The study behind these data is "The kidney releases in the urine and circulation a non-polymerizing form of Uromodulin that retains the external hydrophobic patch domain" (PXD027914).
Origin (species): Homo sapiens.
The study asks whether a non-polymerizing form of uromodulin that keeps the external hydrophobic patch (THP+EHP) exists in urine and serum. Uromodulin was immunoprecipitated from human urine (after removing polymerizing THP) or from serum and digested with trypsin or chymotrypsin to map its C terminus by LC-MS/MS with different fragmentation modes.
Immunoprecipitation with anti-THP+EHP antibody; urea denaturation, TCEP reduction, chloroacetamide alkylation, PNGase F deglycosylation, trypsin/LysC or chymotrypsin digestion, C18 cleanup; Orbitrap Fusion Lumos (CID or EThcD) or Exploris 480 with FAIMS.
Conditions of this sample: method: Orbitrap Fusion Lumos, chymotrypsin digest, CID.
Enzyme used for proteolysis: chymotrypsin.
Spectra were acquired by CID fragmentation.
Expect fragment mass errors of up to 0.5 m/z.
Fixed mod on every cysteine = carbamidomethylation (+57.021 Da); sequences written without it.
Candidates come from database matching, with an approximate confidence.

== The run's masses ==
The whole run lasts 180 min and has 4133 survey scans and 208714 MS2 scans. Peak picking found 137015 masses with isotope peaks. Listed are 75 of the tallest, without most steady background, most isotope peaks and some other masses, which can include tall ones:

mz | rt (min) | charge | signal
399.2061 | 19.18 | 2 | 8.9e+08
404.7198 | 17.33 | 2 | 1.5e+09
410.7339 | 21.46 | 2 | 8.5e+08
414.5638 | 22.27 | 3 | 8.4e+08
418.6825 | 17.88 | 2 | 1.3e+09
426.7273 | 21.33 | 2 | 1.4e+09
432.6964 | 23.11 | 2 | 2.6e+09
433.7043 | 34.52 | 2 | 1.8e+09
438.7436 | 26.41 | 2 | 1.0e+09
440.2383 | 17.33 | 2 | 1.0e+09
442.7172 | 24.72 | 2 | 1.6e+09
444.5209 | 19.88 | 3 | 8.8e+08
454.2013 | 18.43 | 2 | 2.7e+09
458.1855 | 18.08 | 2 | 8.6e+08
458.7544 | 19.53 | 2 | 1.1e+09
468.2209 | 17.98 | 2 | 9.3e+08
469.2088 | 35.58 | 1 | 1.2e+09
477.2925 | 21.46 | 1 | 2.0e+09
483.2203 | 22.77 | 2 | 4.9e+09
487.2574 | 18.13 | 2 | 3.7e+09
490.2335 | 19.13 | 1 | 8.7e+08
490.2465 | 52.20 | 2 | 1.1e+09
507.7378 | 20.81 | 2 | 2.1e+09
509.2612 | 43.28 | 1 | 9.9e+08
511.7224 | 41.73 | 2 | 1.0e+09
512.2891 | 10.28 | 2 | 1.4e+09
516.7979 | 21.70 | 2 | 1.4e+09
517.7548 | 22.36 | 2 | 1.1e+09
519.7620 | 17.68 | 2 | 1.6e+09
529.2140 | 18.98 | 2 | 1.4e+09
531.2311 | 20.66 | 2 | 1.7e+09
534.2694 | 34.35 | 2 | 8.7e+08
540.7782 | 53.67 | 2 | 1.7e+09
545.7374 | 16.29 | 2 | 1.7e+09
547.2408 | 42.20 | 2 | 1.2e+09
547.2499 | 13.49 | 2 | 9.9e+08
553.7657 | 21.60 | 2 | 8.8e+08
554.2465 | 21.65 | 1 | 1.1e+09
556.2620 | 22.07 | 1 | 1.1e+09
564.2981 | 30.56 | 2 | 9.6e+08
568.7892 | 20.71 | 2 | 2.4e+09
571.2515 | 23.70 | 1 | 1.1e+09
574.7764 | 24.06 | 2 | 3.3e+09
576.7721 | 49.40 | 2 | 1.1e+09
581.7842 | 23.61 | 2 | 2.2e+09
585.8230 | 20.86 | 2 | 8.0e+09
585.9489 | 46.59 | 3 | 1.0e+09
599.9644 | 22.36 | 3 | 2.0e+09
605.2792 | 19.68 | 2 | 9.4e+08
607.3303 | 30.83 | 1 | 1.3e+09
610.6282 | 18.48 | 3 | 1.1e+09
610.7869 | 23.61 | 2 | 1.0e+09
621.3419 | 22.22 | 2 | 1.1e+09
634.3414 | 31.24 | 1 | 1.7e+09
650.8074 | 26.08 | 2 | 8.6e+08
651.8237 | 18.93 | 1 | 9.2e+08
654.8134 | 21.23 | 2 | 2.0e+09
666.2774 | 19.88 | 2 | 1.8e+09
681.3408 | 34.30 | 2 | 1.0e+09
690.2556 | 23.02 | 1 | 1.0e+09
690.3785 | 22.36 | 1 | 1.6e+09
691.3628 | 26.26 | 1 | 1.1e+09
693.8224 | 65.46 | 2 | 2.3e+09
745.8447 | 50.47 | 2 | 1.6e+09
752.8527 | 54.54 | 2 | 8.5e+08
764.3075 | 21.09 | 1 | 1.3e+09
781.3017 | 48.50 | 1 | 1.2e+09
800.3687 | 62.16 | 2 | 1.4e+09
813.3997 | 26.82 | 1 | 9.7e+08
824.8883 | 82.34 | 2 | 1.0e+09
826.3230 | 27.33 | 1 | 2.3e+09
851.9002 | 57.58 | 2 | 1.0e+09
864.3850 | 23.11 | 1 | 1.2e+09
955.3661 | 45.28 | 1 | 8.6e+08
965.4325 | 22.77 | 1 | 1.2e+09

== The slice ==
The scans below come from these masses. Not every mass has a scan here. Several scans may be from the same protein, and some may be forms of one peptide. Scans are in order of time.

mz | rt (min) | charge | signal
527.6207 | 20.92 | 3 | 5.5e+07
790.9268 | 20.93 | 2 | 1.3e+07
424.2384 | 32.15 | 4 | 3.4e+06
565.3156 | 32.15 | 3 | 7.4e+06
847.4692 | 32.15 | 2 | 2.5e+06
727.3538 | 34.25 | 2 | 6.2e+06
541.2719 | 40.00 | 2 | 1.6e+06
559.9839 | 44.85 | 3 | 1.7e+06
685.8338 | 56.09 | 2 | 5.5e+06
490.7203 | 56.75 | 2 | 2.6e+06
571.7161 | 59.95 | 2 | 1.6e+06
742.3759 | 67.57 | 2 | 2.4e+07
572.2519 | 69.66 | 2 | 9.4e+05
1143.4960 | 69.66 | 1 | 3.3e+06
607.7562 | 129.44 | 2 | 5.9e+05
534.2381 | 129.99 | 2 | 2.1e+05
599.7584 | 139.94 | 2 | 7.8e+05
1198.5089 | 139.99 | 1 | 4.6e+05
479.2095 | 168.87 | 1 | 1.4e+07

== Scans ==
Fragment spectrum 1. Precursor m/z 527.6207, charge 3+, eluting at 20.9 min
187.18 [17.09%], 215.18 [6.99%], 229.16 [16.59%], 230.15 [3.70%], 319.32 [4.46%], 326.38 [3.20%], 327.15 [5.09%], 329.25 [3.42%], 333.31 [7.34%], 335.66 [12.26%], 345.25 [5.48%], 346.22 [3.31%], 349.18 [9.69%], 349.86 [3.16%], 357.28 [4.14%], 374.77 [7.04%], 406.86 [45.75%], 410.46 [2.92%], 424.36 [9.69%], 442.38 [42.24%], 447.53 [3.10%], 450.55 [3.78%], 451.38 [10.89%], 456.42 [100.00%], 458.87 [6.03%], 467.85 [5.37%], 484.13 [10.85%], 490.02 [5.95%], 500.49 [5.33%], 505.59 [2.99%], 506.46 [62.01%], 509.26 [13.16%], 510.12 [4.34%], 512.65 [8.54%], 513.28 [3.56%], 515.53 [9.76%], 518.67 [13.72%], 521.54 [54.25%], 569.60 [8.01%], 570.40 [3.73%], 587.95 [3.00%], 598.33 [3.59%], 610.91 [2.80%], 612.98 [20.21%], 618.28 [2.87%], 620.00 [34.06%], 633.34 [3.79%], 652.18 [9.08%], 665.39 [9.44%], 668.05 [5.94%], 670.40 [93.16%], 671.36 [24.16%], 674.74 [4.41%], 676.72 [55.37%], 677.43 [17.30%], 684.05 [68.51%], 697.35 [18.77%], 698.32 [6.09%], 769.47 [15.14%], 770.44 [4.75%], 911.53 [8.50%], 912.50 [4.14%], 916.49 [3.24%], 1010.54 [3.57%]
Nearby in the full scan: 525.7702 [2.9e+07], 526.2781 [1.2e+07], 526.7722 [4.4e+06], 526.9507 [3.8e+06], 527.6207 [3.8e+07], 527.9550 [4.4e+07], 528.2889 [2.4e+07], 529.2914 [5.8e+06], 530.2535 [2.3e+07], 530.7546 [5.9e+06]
Interpreted peaks:
- y2 +PL, 229.16
- y3 +K, 357.28
- y6 +PTD, 670.40
- y6^2+, 335.66
- y7 +V, 769.47
- y8 +M(ox), 916.49
- y8^2+, 458.87
- y12^2+, 620.00
- y13^2+ +K, 684.05
- b2 +TI, 215.18
- b7, 665.39
- b7^2+, 333.31
- b8^2+ +M(ox), 406.86
- b9 +V, 911.53
- b12^2+ +PTD, 612.98
- b13^2+ +K, 676.72
- b14^3+ +P, 484.13
- a2, 187.18
- b9^2+ or y13^3+, 456.42
- p-H2O^3+, 521.54
- y6 iso1, 671.36
- y7 iso1, 770.44
- b9 iso1, 912.50
Top hit: TIKGAGHM(ox)VPTDKPL (0.99)

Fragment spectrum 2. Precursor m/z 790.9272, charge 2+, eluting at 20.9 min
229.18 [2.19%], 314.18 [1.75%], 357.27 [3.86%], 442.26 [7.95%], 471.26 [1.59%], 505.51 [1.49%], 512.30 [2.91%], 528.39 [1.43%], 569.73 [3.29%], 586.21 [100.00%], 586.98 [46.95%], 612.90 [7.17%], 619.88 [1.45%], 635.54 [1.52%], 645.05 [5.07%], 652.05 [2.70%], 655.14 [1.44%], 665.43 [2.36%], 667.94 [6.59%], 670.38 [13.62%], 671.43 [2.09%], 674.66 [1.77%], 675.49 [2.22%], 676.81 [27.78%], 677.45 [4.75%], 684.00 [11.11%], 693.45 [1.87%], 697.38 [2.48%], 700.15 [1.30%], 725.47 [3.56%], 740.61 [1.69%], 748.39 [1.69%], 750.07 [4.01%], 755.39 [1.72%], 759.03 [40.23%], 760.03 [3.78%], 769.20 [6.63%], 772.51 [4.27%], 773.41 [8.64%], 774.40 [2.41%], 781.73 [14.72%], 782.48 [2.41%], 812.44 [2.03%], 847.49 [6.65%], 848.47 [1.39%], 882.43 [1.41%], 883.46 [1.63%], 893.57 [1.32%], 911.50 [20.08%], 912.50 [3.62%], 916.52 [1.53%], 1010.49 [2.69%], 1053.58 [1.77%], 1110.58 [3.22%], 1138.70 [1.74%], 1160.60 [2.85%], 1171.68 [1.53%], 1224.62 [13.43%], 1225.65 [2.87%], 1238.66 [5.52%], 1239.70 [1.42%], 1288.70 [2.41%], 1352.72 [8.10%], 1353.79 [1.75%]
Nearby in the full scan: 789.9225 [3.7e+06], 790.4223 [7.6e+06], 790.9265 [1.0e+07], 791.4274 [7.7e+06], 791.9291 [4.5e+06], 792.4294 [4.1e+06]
Same neutral mass as scan 1, at another charge and at about the same time. Recurring here: that scan's b7, b9, b12^2+, b13^2+, y2, y3, y6 and y13^2+.
Interpreted peaks:
- y2 +PL, 229.18
- y3 +K, 357.27
- y6 +PTD, 670.38
- y10, 1110.58
- y12 +GA, 1238.66
- y13^2+ +K, 684.00
- b5, 471.26
- b7 +GH, 665.43
- b8 +M(ox), 812.44
- b9 +V, 911.50
- b12 +PTD, 1224.62
- b12^2+, 612.90
- b13 +K, 1352.72
- b13^2+, 676.81
- b14^2+ +P, 725.47
- p-H2O^2+, 781.73
- y6 iso1, 671.43
- b9 iso1, 912.50
- b12 iso1, 1225.65
- y12 iso1, 1239.70
- b13 iso1, 1353.79
Top hit: TIKGAGHM(ox)VPTDKPL (0.99)

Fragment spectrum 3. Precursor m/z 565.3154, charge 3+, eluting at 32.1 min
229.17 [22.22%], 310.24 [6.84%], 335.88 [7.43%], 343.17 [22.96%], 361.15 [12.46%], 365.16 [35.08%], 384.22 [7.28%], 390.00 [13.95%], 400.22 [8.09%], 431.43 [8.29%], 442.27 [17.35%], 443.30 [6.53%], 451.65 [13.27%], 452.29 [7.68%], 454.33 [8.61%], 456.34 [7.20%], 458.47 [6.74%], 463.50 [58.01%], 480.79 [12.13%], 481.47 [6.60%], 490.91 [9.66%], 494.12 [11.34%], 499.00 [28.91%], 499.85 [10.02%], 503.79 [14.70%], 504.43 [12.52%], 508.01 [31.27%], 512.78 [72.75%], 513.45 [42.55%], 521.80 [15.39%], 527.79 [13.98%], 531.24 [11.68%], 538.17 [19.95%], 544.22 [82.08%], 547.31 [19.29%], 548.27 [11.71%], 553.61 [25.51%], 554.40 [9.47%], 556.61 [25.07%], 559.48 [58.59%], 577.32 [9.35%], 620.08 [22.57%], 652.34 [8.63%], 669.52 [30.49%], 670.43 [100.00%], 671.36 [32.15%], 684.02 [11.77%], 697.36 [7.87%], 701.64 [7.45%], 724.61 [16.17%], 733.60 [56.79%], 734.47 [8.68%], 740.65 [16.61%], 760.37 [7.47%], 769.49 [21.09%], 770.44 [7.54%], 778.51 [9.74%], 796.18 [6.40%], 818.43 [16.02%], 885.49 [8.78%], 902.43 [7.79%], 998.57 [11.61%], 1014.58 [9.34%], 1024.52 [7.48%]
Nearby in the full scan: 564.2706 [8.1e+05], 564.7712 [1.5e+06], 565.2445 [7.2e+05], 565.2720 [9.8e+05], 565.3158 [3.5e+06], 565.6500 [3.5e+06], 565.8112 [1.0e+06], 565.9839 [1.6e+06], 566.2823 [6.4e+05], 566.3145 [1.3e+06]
Compared with scan 1, the neutral mass is about 113.08 Da heavier. Recurring here: that scan's y2, y6, y6^2+, y7, y12^2+ and y13^2+. Moved by the same mass, divided by the ion's charge: that scan's b7 to 778.51 (b8 here), b7^2+ to 390.00 (b8^2+ here), b8^2+ to 463.50 (b9^2+ here), b9 to 1024.52 (b10 here), b12^2+ to 669.52 (b13^2+ here).
Interpreted peaks:
- y2 +PL, 229.17
- y6, 670.43
- y6^2+, 335.88
- y7 +V, 769.49
- y12^2+, 620.08
- y13^2+ +K, 684.02
- y14^2+ +I, 740.65
- y14^3+, 494.12
- b4, 456.34
- b5 +G, 513.45
- b8 +AGH, 778.51
- b8^2+, 390.00
- b9^2+ +M(ox), 463.50
- b10 +V, 1024.52
- b10^2+, 512.78
- b13^2+ +PTD, 669.52
- b14^2+ +K, 733.60
- y6-H2O, 652.34
- b3-H2O, 310.24
- b10-H2O^2+, 503.79
- b14-H2O^2+, 724.61
- y4-H2O or b9-H2O^2+, 454.33
- p-H2O^3+, 559.48
- y6 iso1, 671.36
- y7 iso1, 770.44
Top hit: LTIKGAGHM(ox)VPTDKPL (0.99)

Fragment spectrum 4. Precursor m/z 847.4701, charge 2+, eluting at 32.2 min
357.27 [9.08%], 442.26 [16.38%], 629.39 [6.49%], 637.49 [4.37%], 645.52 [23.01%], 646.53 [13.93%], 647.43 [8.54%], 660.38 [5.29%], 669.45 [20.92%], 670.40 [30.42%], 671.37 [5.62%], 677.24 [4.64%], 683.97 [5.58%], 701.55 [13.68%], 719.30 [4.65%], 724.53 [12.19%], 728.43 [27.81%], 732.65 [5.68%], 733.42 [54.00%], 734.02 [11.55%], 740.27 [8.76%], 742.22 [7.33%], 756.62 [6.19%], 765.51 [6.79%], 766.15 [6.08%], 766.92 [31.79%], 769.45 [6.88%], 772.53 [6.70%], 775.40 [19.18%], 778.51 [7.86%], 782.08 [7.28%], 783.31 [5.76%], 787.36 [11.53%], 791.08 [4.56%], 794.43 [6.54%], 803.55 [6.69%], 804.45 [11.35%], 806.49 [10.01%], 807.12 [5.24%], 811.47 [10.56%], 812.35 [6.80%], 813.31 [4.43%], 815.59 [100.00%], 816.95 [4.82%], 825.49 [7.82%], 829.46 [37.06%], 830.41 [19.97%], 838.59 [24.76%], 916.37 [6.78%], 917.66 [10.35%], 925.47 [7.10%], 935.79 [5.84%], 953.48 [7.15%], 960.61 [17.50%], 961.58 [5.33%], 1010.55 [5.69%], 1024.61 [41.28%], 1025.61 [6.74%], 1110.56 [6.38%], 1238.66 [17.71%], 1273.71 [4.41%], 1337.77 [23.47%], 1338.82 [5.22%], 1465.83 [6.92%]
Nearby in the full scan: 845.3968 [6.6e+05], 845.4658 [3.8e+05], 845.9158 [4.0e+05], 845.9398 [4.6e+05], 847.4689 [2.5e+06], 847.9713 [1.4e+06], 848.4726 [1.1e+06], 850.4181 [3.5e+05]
The same neutral mass as scan 3, in a different charge state and at about the same time. Shared peaks include that scan's b8, b10, b13^2+, b14^2+, y6, y7 and y13^2+.
Interpreted peaks:
- y3 +KPL, 357.27
- y6 +PTD, 670.40
- y7 +V, 769.45
- y8 +M(ox), 916.37
- y10 +GH, 1110.56
- y12 +GA, 1238.66
- y13^2+ +K, 683.97
- y15^2+ +TI, 791.08
- b8, 778.51
- b9 +M(ox), 925.47
- b10 +V, 1024.61
- b13 +PTD, 1337.77
- b13^2+, 669.45
- b14 +K, 1465.83
- b14^2+, 733.42
- p-H2O^2+, 838.59
- y6 iso1, 671.37
- b10 iso1, 1025.61
- b13 iso1, 1338.82
Top hit: LTIKGAGHM(ox)VPTDKPL (0.99)

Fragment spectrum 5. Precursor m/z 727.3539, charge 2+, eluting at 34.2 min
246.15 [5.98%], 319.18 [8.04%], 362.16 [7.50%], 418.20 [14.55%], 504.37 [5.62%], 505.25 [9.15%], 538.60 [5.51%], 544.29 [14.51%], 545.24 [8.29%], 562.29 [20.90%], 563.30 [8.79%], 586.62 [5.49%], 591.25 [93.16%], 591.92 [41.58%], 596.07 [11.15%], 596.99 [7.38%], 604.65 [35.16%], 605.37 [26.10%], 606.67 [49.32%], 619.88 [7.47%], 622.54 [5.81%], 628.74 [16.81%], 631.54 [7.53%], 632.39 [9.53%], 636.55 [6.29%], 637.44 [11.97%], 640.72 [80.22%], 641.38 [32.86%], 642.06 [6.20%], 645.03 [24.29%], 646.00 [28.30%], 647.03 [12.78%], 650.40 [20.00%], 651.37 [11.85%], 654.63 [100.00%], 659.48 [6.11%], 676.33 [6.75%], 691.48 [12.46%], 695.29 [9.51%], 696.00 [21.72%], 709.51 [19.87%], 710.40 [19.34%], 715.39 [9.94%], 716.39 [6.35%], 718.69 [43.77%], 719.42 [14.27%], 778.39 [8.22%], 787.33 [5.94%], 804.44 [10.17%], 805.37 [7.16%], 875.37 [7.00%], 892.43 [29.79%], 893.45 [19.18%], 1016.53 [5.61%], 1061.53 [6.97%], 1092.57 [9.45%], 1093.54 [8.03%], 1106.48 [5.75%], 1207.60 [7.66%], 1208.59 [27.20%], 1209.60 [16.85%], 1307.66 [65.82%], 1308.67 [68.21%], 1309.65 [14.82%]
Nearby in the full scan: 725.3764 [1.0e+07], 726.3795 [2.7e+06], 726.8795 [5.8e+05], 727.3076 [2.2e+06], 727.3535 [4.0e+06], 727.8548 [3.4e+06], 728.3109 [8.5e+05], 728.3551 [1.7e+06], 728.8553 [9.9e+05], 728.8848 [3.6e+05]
Interpreted peaks:
- y2 +VQ, 246.15
- y5 +KM(ox)E, 650.40
- y6 +Q, 778.39
- y7 +N, 892.43
- y9 +SL, 1092.57
- y10 +D, 1207.60
- b3 +FVD, 362.16
- b5 +SL, 562.29
- b6 +N, 676.33
- b7 +Q, 804.44
- b10 +KM(ox)E, 1208.59
- b11 +V, 1307.66
- b11^2+, 654.63
- y4-H2O, 504.37
- y4-NH3, 505.25
- y5-H2O, 632.39
- y7-NH3, 875.37
- y11-H2O^2+, 645.03
- b5-H2O, 544.29
- b7-NH3, 787.33
- b9-H2O, 1061.53
- y10^2+ or b10^2+, 604.65
- p-H2O^2+, 718.69
- b5 iso1, 563.30
- y7 iso1, 893.45
- y9 iso1, 1093.54
- b10 iso1, 1209.60
Top hit: FVDSLNQKM(ox)EVQ (0.99)

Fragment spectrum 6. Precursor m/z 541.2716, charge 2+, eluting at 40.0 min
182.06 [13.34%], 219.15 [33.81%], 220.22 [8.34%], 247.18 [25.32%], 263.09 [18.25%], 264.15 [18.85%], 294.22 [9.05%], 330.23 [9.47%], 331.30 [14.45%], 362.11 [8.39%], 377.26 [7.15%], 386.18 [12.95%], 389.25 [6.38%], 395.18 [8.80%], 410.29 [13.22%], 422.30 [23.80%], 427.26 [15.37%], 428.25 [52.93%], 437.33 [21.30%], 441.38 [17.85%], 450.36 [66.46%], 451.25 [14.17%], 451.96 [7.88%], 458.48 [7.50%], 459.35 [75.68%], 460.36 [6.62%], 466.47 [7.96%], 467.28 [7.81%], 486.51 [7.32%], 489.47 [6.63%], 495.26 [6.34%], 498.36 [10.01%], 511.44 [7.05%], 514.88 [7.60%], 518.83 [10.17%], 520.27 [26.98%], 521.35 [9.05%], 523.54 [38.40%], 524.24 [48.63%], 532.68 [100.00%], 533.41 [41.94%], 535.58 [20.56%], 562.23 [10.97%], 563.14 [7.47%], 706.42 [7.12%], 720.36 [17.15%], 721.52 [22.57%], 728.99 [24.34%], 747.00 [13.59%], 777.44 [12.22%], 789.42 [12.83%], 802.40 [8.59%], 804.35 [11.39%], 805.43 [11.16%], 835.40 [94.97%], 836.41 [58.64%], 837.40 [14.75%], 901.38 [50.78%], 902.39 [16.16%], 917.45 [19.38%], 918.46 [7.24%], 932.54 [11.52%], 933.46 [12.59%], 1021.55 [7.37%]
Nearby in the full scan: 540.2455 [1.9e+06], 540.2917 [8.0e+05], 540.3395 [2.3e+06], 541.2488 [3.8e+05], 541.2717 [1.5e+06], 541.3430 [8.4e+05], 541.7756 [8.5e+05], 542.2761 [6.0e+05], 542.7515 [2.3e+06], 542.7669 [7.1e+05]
Compared with scan 5, the neutral mass is about 372.16 Da lighter. Recurring here: that scan's b3, b5 and b7. Moved by the same mass: that scan's y7 to 520.27 (y4 here), y9 to 720.36 (y6 here), y10 to 835.40 (y7 here).
Interpreted peaks:
- y4, 520.27
- y6 +SL, 720.36
- y7 +D, 835.40
- b2 +FV, 247.18
- b3 +D, 362.11
- b5 +SL, 562.23
- b7 +NQ, 804.35
- b8 +K, 932.54
- y3-NH3, 389.25
- y8-NH3, 917.45
- a2, 219.15
- p-H2O^2+, 532.68
- y4 iso1, 521.35
- y7 iso1, 836.41
- y8-NH3 iso1, 918.46
Top hit: FVDSLNQKM (0.99)

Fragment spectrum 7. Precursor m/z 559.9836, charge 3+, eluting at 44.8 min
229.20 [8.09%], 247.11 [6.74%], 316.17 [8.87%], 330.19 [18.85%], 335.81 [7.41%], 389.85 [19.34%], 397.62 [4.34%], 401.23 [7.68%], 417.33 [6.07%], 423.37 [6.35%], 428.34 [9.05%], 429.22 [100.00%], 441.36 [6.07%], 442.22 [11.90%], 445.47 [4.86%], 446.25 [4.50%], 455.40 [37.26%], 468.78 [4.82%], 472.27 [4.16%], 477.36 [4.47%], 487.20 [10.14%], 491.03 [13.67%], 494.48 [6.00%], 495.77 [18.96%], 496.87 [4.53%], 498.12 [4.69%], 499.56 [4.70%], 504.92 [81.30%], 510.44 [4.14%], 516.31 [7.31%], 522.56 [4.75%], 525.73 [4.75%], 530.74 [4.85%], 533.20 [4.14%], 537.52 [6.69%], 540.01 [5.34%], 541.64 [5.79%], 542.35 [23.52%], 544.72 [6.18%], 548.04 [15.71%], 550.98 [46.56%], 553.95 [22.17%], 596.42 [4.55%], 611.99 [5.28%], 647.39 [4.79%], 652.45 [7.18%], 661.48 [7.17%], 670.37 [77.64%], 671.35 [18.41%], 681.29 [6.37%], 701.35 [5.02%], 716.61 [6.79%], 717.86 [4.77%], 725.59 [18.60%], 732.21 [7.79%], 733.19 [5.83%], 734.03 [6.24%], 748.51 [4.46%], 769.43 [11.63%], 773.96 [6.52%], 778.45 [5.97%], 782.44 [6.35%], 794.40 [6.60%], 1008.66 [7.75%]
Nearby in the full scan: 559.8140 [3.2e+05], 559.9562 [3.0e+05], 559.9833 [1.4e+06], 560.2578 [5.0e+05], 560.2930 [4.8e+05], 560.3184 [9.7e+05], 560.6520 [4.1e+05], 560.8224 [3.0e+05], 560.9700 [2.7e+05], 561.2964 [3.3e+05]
Against scan 3, the neutral mass is about 16.00 Da lighter. Shared peaks include that scan's b8, b8^2+, y2, y6 and y7. Shifted by that mass, divided by the ion's charge: that scan's b9^2+ to 455.40, b10 to 1008.66, b10^2+ to 504.92, b13^2+ to 661.48, b14^2+ to 725.59.
Interpreted peaks:
- y2 +PL, 229.20
- y4 +DK, 472.27
- y6 +PT, 670.37
- y7 +V, 769.43
- y10^2+ +GHM, 548.04
- y12^2+ +GA, 611.99
- b8, 778.45
- b8^2+, 389.85
- b9^2+ +M, 455.40
- b10 +V, 1008.66
- b10^2+, 504.92
- b13^2+ +PTD, 661.48
- b14^2+ +K, 725.59
- b10-H2O^2+, 495.77
- a4, 428.34
- y8-NH3^2+ or y8-H2O^2+, 442.22
- y6 iso1, 671.35
Top hit: LTIKGAGHMVPTDKPL (0.99)

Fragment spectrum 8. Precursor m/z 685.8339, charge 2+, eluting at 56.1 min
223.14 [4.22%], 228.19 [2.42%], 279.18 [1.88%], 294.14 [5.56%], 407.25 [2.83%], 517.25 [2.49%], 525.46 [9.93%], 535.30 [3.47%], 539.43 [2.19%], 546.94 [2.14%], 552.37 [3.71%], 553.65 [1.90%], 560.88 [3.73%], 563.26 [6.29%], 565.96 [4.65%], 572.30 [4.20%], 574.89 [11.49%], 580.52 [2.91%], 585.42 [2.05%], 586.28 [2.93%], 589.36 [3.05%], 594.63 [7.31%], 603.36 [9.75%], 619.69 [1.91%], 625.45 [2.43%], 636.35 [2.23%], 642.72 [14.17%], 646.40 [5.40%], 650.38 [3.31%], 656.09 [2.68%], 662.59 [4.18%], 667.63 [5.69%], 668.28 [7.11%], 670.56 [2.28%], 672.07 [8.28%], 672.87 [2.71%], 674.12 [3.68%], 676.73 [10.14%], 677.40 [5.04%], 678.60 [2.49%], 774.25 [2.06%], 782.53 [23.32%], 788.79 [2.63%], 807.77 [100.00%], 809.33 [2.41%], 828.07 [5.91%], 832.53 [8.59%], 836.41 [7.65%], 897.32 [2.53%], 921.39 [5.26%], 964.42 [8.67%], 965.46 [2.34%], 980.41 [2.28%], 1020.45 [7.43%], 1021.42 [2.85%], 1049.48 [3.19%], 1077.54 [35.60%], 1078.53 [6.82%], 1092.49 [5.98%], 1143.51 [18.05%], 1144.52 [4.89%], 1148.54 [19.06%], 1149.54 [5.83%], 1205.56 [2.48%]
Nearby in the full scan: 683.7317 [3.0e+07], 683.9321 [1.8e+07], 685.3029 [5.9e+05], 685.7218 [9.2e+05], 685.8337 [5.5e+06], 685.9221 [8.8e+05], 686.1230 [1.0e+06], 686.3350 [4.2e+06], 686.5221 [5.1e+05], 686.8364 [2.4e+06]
Interpreted peaks:
- y2 +GF, 223.14
- y3 +A, 294.14
- y4 +I, 407.25
- y10, 980.41
- y11 +Y, 1143.51
- y12^2+ +K, 636.35
- b2 +VK, 228.19
- b5 +YGD, 563.26
- b6 +S, 650.38
- b8 +GE, 836.41
- b9 +Q, 964.42
- b10 +I, 1077.54
- b11 +A, 1148.54
- b11^2+, 574.89
- b12 +G, 1205.56
- b12^2+, 603.36
- y5-H2O, 517.25
- y6-H2O, 646.40
- a10, 1049.48
- p-H2O^2+, 676.73
- b9 iso1, 965.46
- b10 iso1, 1078.53
- y11 iso1, 1144.52
- b11 iso1, 1149.54
Top hit: VKYGDSGEQIAGF (0.99)

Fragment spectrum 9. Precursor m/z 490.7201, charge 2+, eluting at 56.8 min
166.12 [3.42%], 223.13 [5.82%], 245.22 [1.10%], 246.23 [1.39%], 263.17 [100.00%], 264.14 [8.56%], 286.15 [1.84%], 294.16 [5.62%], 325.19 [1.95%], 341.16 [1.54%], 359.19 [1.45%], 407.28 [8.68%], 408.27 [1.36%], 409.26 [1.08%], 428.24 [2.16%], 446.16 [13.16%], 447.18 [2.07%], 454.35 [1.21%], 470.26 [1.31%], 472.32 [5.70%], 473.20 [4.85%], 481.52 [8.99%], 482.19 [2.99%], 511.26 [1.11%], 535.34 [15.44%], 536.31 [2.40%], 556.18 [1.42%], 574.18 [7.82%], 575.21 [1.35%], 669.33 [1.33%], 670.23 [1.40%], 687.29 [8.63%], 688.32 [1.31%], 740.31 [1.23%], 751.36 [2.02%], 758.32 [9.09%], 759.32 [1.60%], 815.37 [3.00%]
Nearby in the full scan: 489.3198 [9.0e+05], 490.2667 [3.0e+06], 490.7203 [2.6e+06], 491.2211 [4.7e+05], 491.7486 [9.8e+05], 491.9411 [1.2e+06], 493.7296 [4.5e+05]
Against scan 8, the neutral mass is about 390.23 Da lighter. Shared peaks include scan 8's y2, y3 and y4. Moved by the same mass: that scan's b8 to 446.16 (b5 here), b9 to 574.18 (b6 here), b10 to 687.29 (b7 here), b11 to 758.32 (b8 here), b12 to 815.37 (b9 here).
Interpreted peaks:
- y1 +F, 166.12
- y2 +G, 223.13
- y3 +A, 294.16
- y4 +I, 407.28
- y5 +Q, 535.34
- b5, 446.16
- b6 +Q, 574.18
- b7 +I, 687.29
- b8 +A, 758.32
- b9 +G, 815.37
- b5-H2O, 428.24
- p-H2O^2+, 481.52
- y4 iso1, 408.27
- b5 iso1, 447.18
- y5 iso1, 536.31
- b6 iso1, 575.21
- b7 iso1, 688.32
- b8 iso1, 759.32
Top hit: GDSGEQIAGF (0.99)

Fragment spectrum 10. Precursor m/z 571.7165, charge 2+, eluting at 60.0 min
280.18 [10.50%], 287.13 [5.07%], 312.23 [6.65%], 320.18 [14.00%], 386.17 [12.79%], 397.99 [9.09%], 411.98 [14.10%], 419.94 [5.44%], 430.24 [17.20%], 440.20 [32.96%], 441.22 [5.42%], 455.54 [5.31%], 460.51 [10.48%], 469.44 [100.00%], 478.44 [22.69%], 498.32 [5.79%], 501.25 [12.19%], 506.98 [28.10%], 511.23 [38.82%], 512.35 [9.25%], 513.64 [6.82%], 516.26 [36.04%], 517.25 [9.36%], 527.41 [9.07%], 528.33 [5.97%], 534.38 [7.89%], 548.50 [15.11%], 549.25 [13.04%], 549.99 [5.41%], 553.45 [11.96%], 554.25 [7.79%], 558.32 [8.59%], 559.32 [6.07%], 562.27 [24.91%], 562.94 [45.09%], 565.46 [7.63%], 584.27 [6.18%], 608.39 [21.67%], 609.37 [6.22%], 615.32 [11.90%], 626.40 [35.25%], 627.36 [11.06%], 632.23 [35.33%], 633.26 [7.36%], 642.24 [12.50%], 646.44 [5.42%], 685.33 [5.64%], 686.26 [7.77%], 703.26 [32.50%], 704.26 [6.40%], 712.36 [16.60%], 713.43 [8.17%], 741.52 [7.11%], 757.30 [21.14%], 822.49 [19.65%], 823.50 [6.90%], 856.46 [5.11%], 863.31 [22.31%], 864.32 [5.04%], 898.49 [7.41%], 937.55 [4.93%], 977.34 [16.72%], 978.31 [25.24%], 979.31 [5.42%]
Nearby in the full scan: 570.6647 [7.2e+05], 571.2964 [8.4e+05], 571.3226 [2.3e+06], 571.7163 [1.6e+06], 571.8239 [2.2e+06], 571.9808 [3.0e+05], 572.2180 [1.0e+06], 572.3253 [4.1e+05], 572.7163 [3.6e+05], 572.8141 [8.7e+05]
Interpreted peaks:
- y2 +NF, 280.18
- y3 +C, 440.20
- y4 +A, 511.23
- y5 +M, 642.24
- y6 +D, 757.30
- y7 +V, 856.46
- b3 +NGD, 287.13
- b4 +V, 386.17
- b5 +D, 501.25
- b6 +M, 632.23
- b7 +A, 703.26
- b8 +C, 863.31
- b9 +N, 977.34
- b7-H2O, 685.33
- b7-NH3, 686.26
- p-H2O^2+, 562.94
- y3 iso1, 441.22
- y4 iso1, 512.35
- b6 iso1, 633.26
- b7 iso1, 704.26
- b8 iso1, 864.32
Top hit: NGDVDMACNF (0.99)

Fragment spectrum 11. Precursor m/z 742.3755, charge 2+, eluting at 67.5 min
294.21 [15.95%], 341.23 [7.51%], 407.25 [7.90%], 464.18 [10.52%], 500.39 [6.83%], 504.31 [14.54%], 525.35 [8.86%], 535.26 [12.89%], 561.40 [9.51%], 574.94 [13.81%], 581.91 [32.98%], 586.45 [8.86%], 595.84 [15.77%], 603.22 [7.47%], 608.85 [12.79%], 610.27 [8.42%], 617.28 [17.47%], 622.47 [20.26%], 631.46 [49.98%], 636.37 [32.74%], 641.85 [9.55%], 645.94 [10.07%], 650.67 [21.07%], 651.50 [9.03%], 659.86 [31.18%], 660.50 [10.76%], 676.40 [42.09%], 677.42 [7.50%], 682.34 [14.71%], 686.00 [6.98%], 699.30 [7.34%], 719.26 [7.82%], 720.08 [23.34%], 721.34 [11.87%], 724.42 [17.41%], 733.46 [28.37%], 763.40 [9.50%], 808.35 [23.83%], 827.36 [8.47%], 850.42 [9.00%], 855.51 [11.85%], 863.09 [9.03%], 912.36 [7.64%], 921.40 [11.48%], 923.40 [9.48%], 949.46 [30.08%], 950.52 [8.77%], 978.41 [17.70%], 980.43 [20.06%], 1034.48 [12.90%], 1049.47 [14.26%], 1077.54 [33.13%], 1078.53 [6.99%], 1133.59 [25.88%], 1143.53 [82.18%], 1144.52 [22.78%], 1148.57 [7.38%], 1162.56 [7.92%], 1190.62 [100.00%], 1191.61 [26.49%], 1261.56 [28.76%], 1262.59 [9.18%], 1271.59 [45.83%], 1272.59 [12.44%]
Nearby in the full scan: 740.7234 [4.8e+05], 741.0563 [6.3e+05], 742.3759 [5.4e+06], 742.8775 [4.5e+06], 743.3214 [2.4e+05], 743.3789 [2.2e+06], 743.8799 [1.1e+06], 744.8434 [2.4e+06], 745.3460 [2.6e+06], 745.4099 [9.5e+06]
Relative to scan 8, the neutral mass is about 113.08 Da heavier. Recurring here: that scan's y3, y4, y10, y11 and y12^2+. Shifted by that mass: that scan's b2 to 341.23 (b3 here), b5 to 676.40 (b6 here), b6 to 763.40 (b7 here), b8 to 949.46 (b9 here), b9 to 1077.54 (b10 here).
Interpreted peaks:
- y3 +AGF, 294.21
- y4 +I, 407.25
- y5 +Q, 535.26
- y7 +GE, 721.34
- y8 +S, 808.35
- y9 +D, 923.40
- y10 +G, 980.43
- y11 +Y, 1143.53
- y12 +K, 1271.59
- y12^2+, 636.37
- y13^2+ +V, 686.00
- b3 +LVK, 341.23
- b4 +Y, 504.31
- b5 +G, 561.40
- b6 +D, 676.40
- b7 +S, 763.40
- b9 +GE, 949.46
- b10 +Q, 1077.54
- b11 +I, 1190.62
- b11^2+, 595.84
- b12 +A, 1261.56
- b12^2+, 631.46
- b13^2+ +G, 659.86
- a11, 1162.56
- p-H2O^2+, 733.46
- b6 iso1, 677.42
- b9 iso1, 950.52
- b10 iso1, 1078.53
- y11 iso1, 1144.52
- b11 iso1, 1191.61
- b12 iso1, 1262.59
- y12 iso1, 1272.59
Top hit: LVKYGDSGEQIAGF (0.99)

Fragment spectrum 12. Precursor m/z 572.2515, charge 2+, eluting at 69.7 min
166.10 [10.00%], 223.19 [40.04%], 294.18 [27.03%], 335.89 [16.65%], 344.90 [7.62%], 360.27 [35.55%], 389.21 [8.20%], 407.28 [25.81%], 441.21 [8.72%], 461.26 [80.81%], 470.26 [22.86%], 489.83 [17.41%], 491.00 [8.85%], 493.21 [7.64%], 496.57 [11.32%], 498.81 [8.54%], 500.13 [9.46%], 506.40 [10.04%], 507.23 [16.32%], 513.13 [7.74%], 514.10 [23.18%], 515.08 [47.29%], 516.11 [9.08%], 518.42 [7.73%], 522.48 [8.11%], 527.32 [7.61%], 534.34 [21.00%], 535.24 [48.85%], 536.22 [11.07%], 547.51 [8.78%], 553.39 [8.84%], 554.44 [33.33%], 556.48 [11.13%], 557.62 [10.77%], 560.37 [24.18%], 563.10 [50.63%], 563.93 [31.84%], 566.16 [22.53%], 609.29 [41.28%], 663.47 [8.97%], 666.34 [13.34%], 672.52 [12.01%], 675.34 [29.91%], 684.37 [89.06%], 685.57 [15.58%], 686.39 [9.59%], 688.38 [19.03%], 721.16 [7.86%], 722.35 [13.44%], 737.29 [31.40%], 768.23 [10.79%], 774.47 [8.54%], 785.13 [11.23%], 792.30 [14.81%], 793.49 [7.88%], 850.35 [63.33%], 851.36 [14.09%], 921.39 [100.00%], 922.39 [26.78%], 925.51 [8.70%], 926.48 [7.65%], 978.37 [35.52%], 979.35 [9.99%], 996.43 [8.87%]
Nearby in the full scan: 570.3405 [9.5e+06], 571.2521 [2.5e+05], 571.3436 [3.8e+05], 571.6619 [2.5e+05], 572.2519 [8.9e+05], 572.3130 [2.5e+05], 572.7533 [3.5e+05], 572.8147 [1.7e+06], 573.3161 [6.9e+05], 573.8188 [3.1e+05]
Compared with scan 9, this peptide measures about 163.06 Da heavier. Shared peaks include scan 9's y1, y2, y3, y4 and y5. Moved by the same mass: that scan's b5 to 609.29 (b6 here), b6 to 737.29 (b7 here), b7 to 850.35 (b8 here), b8 to 921.39 (b9 here), b9 to 978.37 (b10 here).
Interpreted peaks:
- y1 +F, 166.10
- y2 +G, 223.19
- y3 +A, 294.18
- y4 +I, 407.28
- y5 +Q, 535.24
- b6, 609.29
- b7 +Q, 737.29
- b8 +I, 850.35
- b9 +A, 921.39
- b10 +G, 978.37
- y4-H2O, 389.21
- y5-NH3, 518.42
- p-H2O^2+, 563.10
- y5 iso1, 536.22
- b8 iso1, 851.36
- b9 iso1, 922.39
- b10 iso1, 979.35
Top hit: YGDSGEQIAGF (0.99)

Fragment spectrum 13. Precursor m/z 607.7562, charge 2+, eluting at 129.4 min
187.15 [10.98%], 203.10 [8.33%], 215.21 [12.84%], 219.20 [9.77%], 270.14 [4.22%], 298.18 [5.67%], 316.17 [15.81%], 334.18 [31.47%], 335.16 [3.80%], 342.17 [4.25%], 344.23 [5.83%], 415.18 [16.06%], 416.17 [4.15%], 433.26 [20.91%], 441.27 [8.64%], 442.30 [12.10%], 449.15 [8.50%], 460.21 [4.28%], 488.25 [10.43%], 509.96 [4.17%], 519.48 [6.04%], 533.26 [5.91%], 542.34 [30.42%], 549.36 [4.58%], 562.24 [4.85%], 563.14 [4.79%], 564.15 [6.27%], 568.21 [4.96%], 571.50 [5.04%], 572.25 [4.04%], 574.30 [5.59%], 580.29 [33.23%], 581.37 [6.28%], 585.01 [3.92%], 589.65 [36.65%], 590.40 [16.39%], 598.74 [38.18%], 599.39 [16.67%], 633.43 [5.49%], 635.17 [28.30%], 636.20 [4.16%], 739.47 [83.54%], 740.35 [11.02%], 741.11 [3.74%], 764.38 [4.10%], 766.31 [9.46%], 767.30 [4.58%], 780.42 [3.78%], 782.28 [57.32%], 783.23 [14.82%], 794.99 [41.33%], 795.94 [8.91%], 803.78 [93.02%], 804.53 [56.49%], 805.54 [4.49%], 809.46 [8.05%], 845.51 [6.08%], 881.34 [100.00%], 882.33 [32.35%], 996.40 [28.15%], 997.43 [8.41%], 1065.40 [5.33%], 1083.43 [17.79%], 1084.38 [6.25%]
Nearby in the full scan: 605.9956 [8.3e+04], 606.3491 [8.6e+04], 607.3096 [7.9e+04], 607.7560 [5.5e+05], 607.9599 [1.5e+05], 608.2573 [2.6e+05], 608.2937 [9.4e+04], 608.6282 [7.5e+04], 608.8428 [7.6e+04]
Interpreted peaks:
- y2 +SL, 219.20
- y3 +D, 334.18
- y4 +V, 433.26
- y5 +F, 580.29
- y6 +W, 766.31
- b4, 449.15
- b5 +W, 635.17
- b6 +F, 782.28
- b7 +V, 881.34
- b8 +D, 996.40
- b9 +S, 1083.43
- y3-H2O, 316.17
- y4-H2O, 415.18
- y5-H2O, 562.24
- b2-H2O, 187.15
- b6-H2O, 764.38
- b9-H2O, 1065.40
- p-H2O^2+, 598.74
- y5 iso1, 581.37
- b5 iso1, 636.20
- y6 iso1, 767.30
- b6 iso1, 783.23
- b7 iso1, 882.33
- b8 iso1, 997.43
- b9 iso1, 1084.38
Top hit: M(ox)GDEWFVDSL (0.99)

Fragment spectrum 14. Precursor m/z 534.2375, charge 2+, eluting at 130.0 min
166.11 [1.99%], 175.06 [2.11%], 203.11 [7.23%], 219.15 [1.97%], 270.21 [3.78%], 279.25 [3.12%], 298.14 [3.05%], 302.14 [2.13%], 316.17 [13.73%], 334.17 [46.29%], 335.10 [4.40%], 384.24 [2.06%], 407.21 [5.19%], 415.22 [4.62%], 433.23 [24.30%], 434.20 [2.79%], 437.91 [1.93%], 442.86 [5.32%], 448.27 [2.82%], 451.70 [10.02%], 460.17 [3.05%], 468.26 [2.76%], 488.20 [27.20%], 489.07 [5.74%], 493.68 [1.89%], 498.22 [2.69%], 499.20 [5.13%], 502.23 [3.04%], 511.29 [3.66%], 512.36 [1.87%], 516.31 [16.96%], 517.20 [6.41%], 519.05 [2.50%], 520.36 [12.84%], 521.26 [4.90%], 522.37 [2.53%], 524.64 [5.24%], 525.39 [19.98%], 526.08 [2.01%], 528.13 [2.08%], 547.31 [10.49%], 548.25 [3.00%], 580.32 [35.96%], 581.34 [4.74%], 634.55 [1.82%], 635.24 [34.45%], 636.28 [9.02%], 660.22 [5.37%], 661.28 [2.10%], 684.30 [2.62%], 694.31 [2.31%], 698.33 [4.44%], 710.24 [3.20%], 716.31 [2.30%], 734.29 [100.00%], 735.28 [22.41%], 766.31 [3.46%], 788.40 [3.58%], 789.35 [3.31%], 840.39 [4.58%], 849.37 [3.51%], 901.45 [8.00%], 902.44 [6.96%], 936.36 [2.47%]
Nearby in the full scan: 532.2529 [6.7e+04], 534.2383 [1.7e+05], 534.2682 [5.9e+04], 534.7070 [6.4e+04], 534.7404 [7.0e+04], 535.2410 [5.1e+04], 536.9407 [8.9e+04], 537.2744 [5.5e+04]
Compared with scan 13, this peptide measures about 147.04 Da lighter. The peaks in common include that scan's y2, y3, y4, y5 and y6. Moved by the same mass: that scan's b4 to 302.14 (b3 here), b5 to 488.20 (b4 here), b6 to 635.24 (b5 here), b7 to 734.29 (b6 here), b8 to 849.37 (b7 here).
Interpreted peaks:
- y2 +SL, 219.15
- y3 +D, 334.17
- y4 +V, 433.23
- y5 +F, 580.32
- y6 +W, 766.31
- b3 +GDE, 302.14
- b4 +W, 488.20
- b5 +F, 635.24
- b6 +V, 734.29
- b7 +D, 849.37
- b8 +S, 936.36
- y3-H2O, 316.17
- y4-H2O, 415.22
- b6-H2O, 716.31
- a4, 460.17
- p-H2O^2+, 525.39
- y4 iso1, 434.20
- b4 iso1, 489.07
- y5 iso1, 581.34
- b5 iso1, 636.28
- b6 iso1, 735.28
Top hit: GDEWFVDSL (0.99)

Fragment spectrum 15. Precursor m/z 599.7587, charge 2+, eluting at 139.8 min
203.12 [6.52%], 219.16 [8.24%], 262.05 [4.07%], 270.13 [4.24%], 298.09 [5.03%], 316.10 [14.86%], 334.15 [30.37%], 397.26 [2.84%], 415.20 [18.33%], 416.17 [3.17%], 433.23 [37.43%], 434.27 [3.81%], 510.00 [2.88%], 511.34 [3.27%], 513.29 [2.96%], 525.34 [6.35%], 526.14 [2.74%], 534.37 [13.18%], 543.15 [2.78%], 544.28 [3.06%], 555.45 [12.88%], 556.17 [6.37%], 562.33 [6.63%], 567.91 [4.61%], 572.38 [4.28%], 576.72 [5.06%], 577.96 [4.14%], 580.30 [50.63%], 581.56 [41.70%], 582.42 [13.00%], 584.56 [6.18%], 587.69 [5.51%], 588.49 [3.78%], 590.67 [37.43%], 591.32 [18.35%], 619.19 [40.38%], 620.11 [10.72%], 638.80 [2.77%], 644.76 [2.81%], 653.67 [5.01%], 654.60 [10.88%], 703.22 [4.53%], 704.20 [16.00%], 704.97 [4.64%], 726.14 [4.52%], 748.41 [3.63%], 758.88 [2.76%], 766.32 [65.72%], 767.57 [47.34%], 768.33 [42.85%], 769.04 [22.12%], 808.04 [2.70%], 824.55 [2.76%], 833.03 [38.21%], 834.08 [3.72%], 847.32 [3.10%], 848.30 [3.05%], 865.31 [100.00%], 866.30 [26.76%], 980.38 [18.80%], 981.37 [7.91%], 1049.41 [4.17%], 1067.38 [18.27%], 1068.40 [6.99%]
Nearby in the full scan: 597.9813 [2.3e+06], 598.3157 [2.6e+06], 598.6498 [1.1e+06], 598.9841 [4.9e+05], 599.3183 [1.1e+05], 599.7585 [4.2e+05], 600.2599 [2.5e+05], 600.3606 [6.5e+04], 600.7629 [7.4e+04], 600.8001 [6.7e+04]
Relative to scan 13, this peptide measures about 16.00 Da lighter. The peaks in common include that scan's y2, y3, y4 and y5. Shifted by that mass: that scan's b5 to 619.19, b7 to 865.31, b8 to 980.38.
Interpreted peaks:
- y2 +SL, 219.16
- y3 +D, 334.15
- y4 +V, 433.23
- y5 +F, 580.30
- b5, 619.19
- b7 +FV, 865.31
- b8 +D, 980.38
- y3-H2O, 316.10
- y5-H2O, 562.33
- b7-H2O, 847.32
- y4-H2O or b4-H2O, 415.20
- y6 or b6, 766.32
- b9 or y9, 1067.38
- p-H2O^2+, 590.67
- y4 iso1, 434.27
- b5 iso1, 620.11
- b7 iso1, 866.30
- b8 iso1, 981.37
Top hit: MGDEWFVDSL (0.99)

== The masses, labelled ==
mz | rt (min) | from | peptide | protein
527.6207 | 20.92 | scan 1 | TIKGAGHM(ox)VPTDKPL | CTSA
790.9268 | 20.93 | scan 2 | TIKGAGHM(ox)VPTDKPL | CTSA
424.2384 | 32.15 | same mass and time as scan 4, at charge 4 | LTIKGAGHM(ox)VPTDKPL | CTSA
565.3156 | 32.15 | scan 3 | LTIKGAGHM(ox)VPTDKPL | CTSA
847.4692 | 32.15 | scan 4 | LTIKGAGHM(ox)VPTDKPL | CTSA
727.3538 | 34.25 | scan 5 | FVDSLNQKM(ox)EVQ | CTSA
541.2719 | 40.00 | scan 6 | FVDSLNQKM | CTSA
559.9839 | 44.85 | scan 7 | LTIKGAGHMVPTDKPL | CTSA
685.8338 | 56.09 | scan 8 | VKYGDSGEQIAGF | CTSA
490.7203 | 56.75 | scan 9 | GDSGEQIAGF | CTSA
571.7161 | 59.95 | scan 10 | NGDVDMACNF | CTSA
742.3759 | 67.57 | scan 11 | LVKYGDSGEQIAGF | CTSA
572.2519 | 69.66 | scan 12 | YGDSGEQIAGF | CTSA
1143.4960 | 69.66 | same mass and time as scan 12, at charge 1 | YGDSGEQIAGF | CTSA
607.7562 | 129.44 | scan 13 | M(ox)GDEWFVDSL | CTSA
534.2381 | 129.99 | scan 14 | GDEWFVDSL | CTSA
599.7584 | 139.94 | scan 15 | MGDEWFVDSL | CTSA
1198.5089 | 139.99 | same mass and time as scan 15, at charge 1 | MGDEWFVDSL | CTSA
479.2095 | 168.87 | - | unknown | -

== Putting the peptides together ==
- Scans 1, 2, 3, 4, 5, 6, 7, 8, 9, 10, 11, 12, 13, 14 and 15: 11 peptides of Lysosomal protective protein (CTSA, P10619). These scans cover residues 396-422, 427-440 and 450-465 of its 480 residues.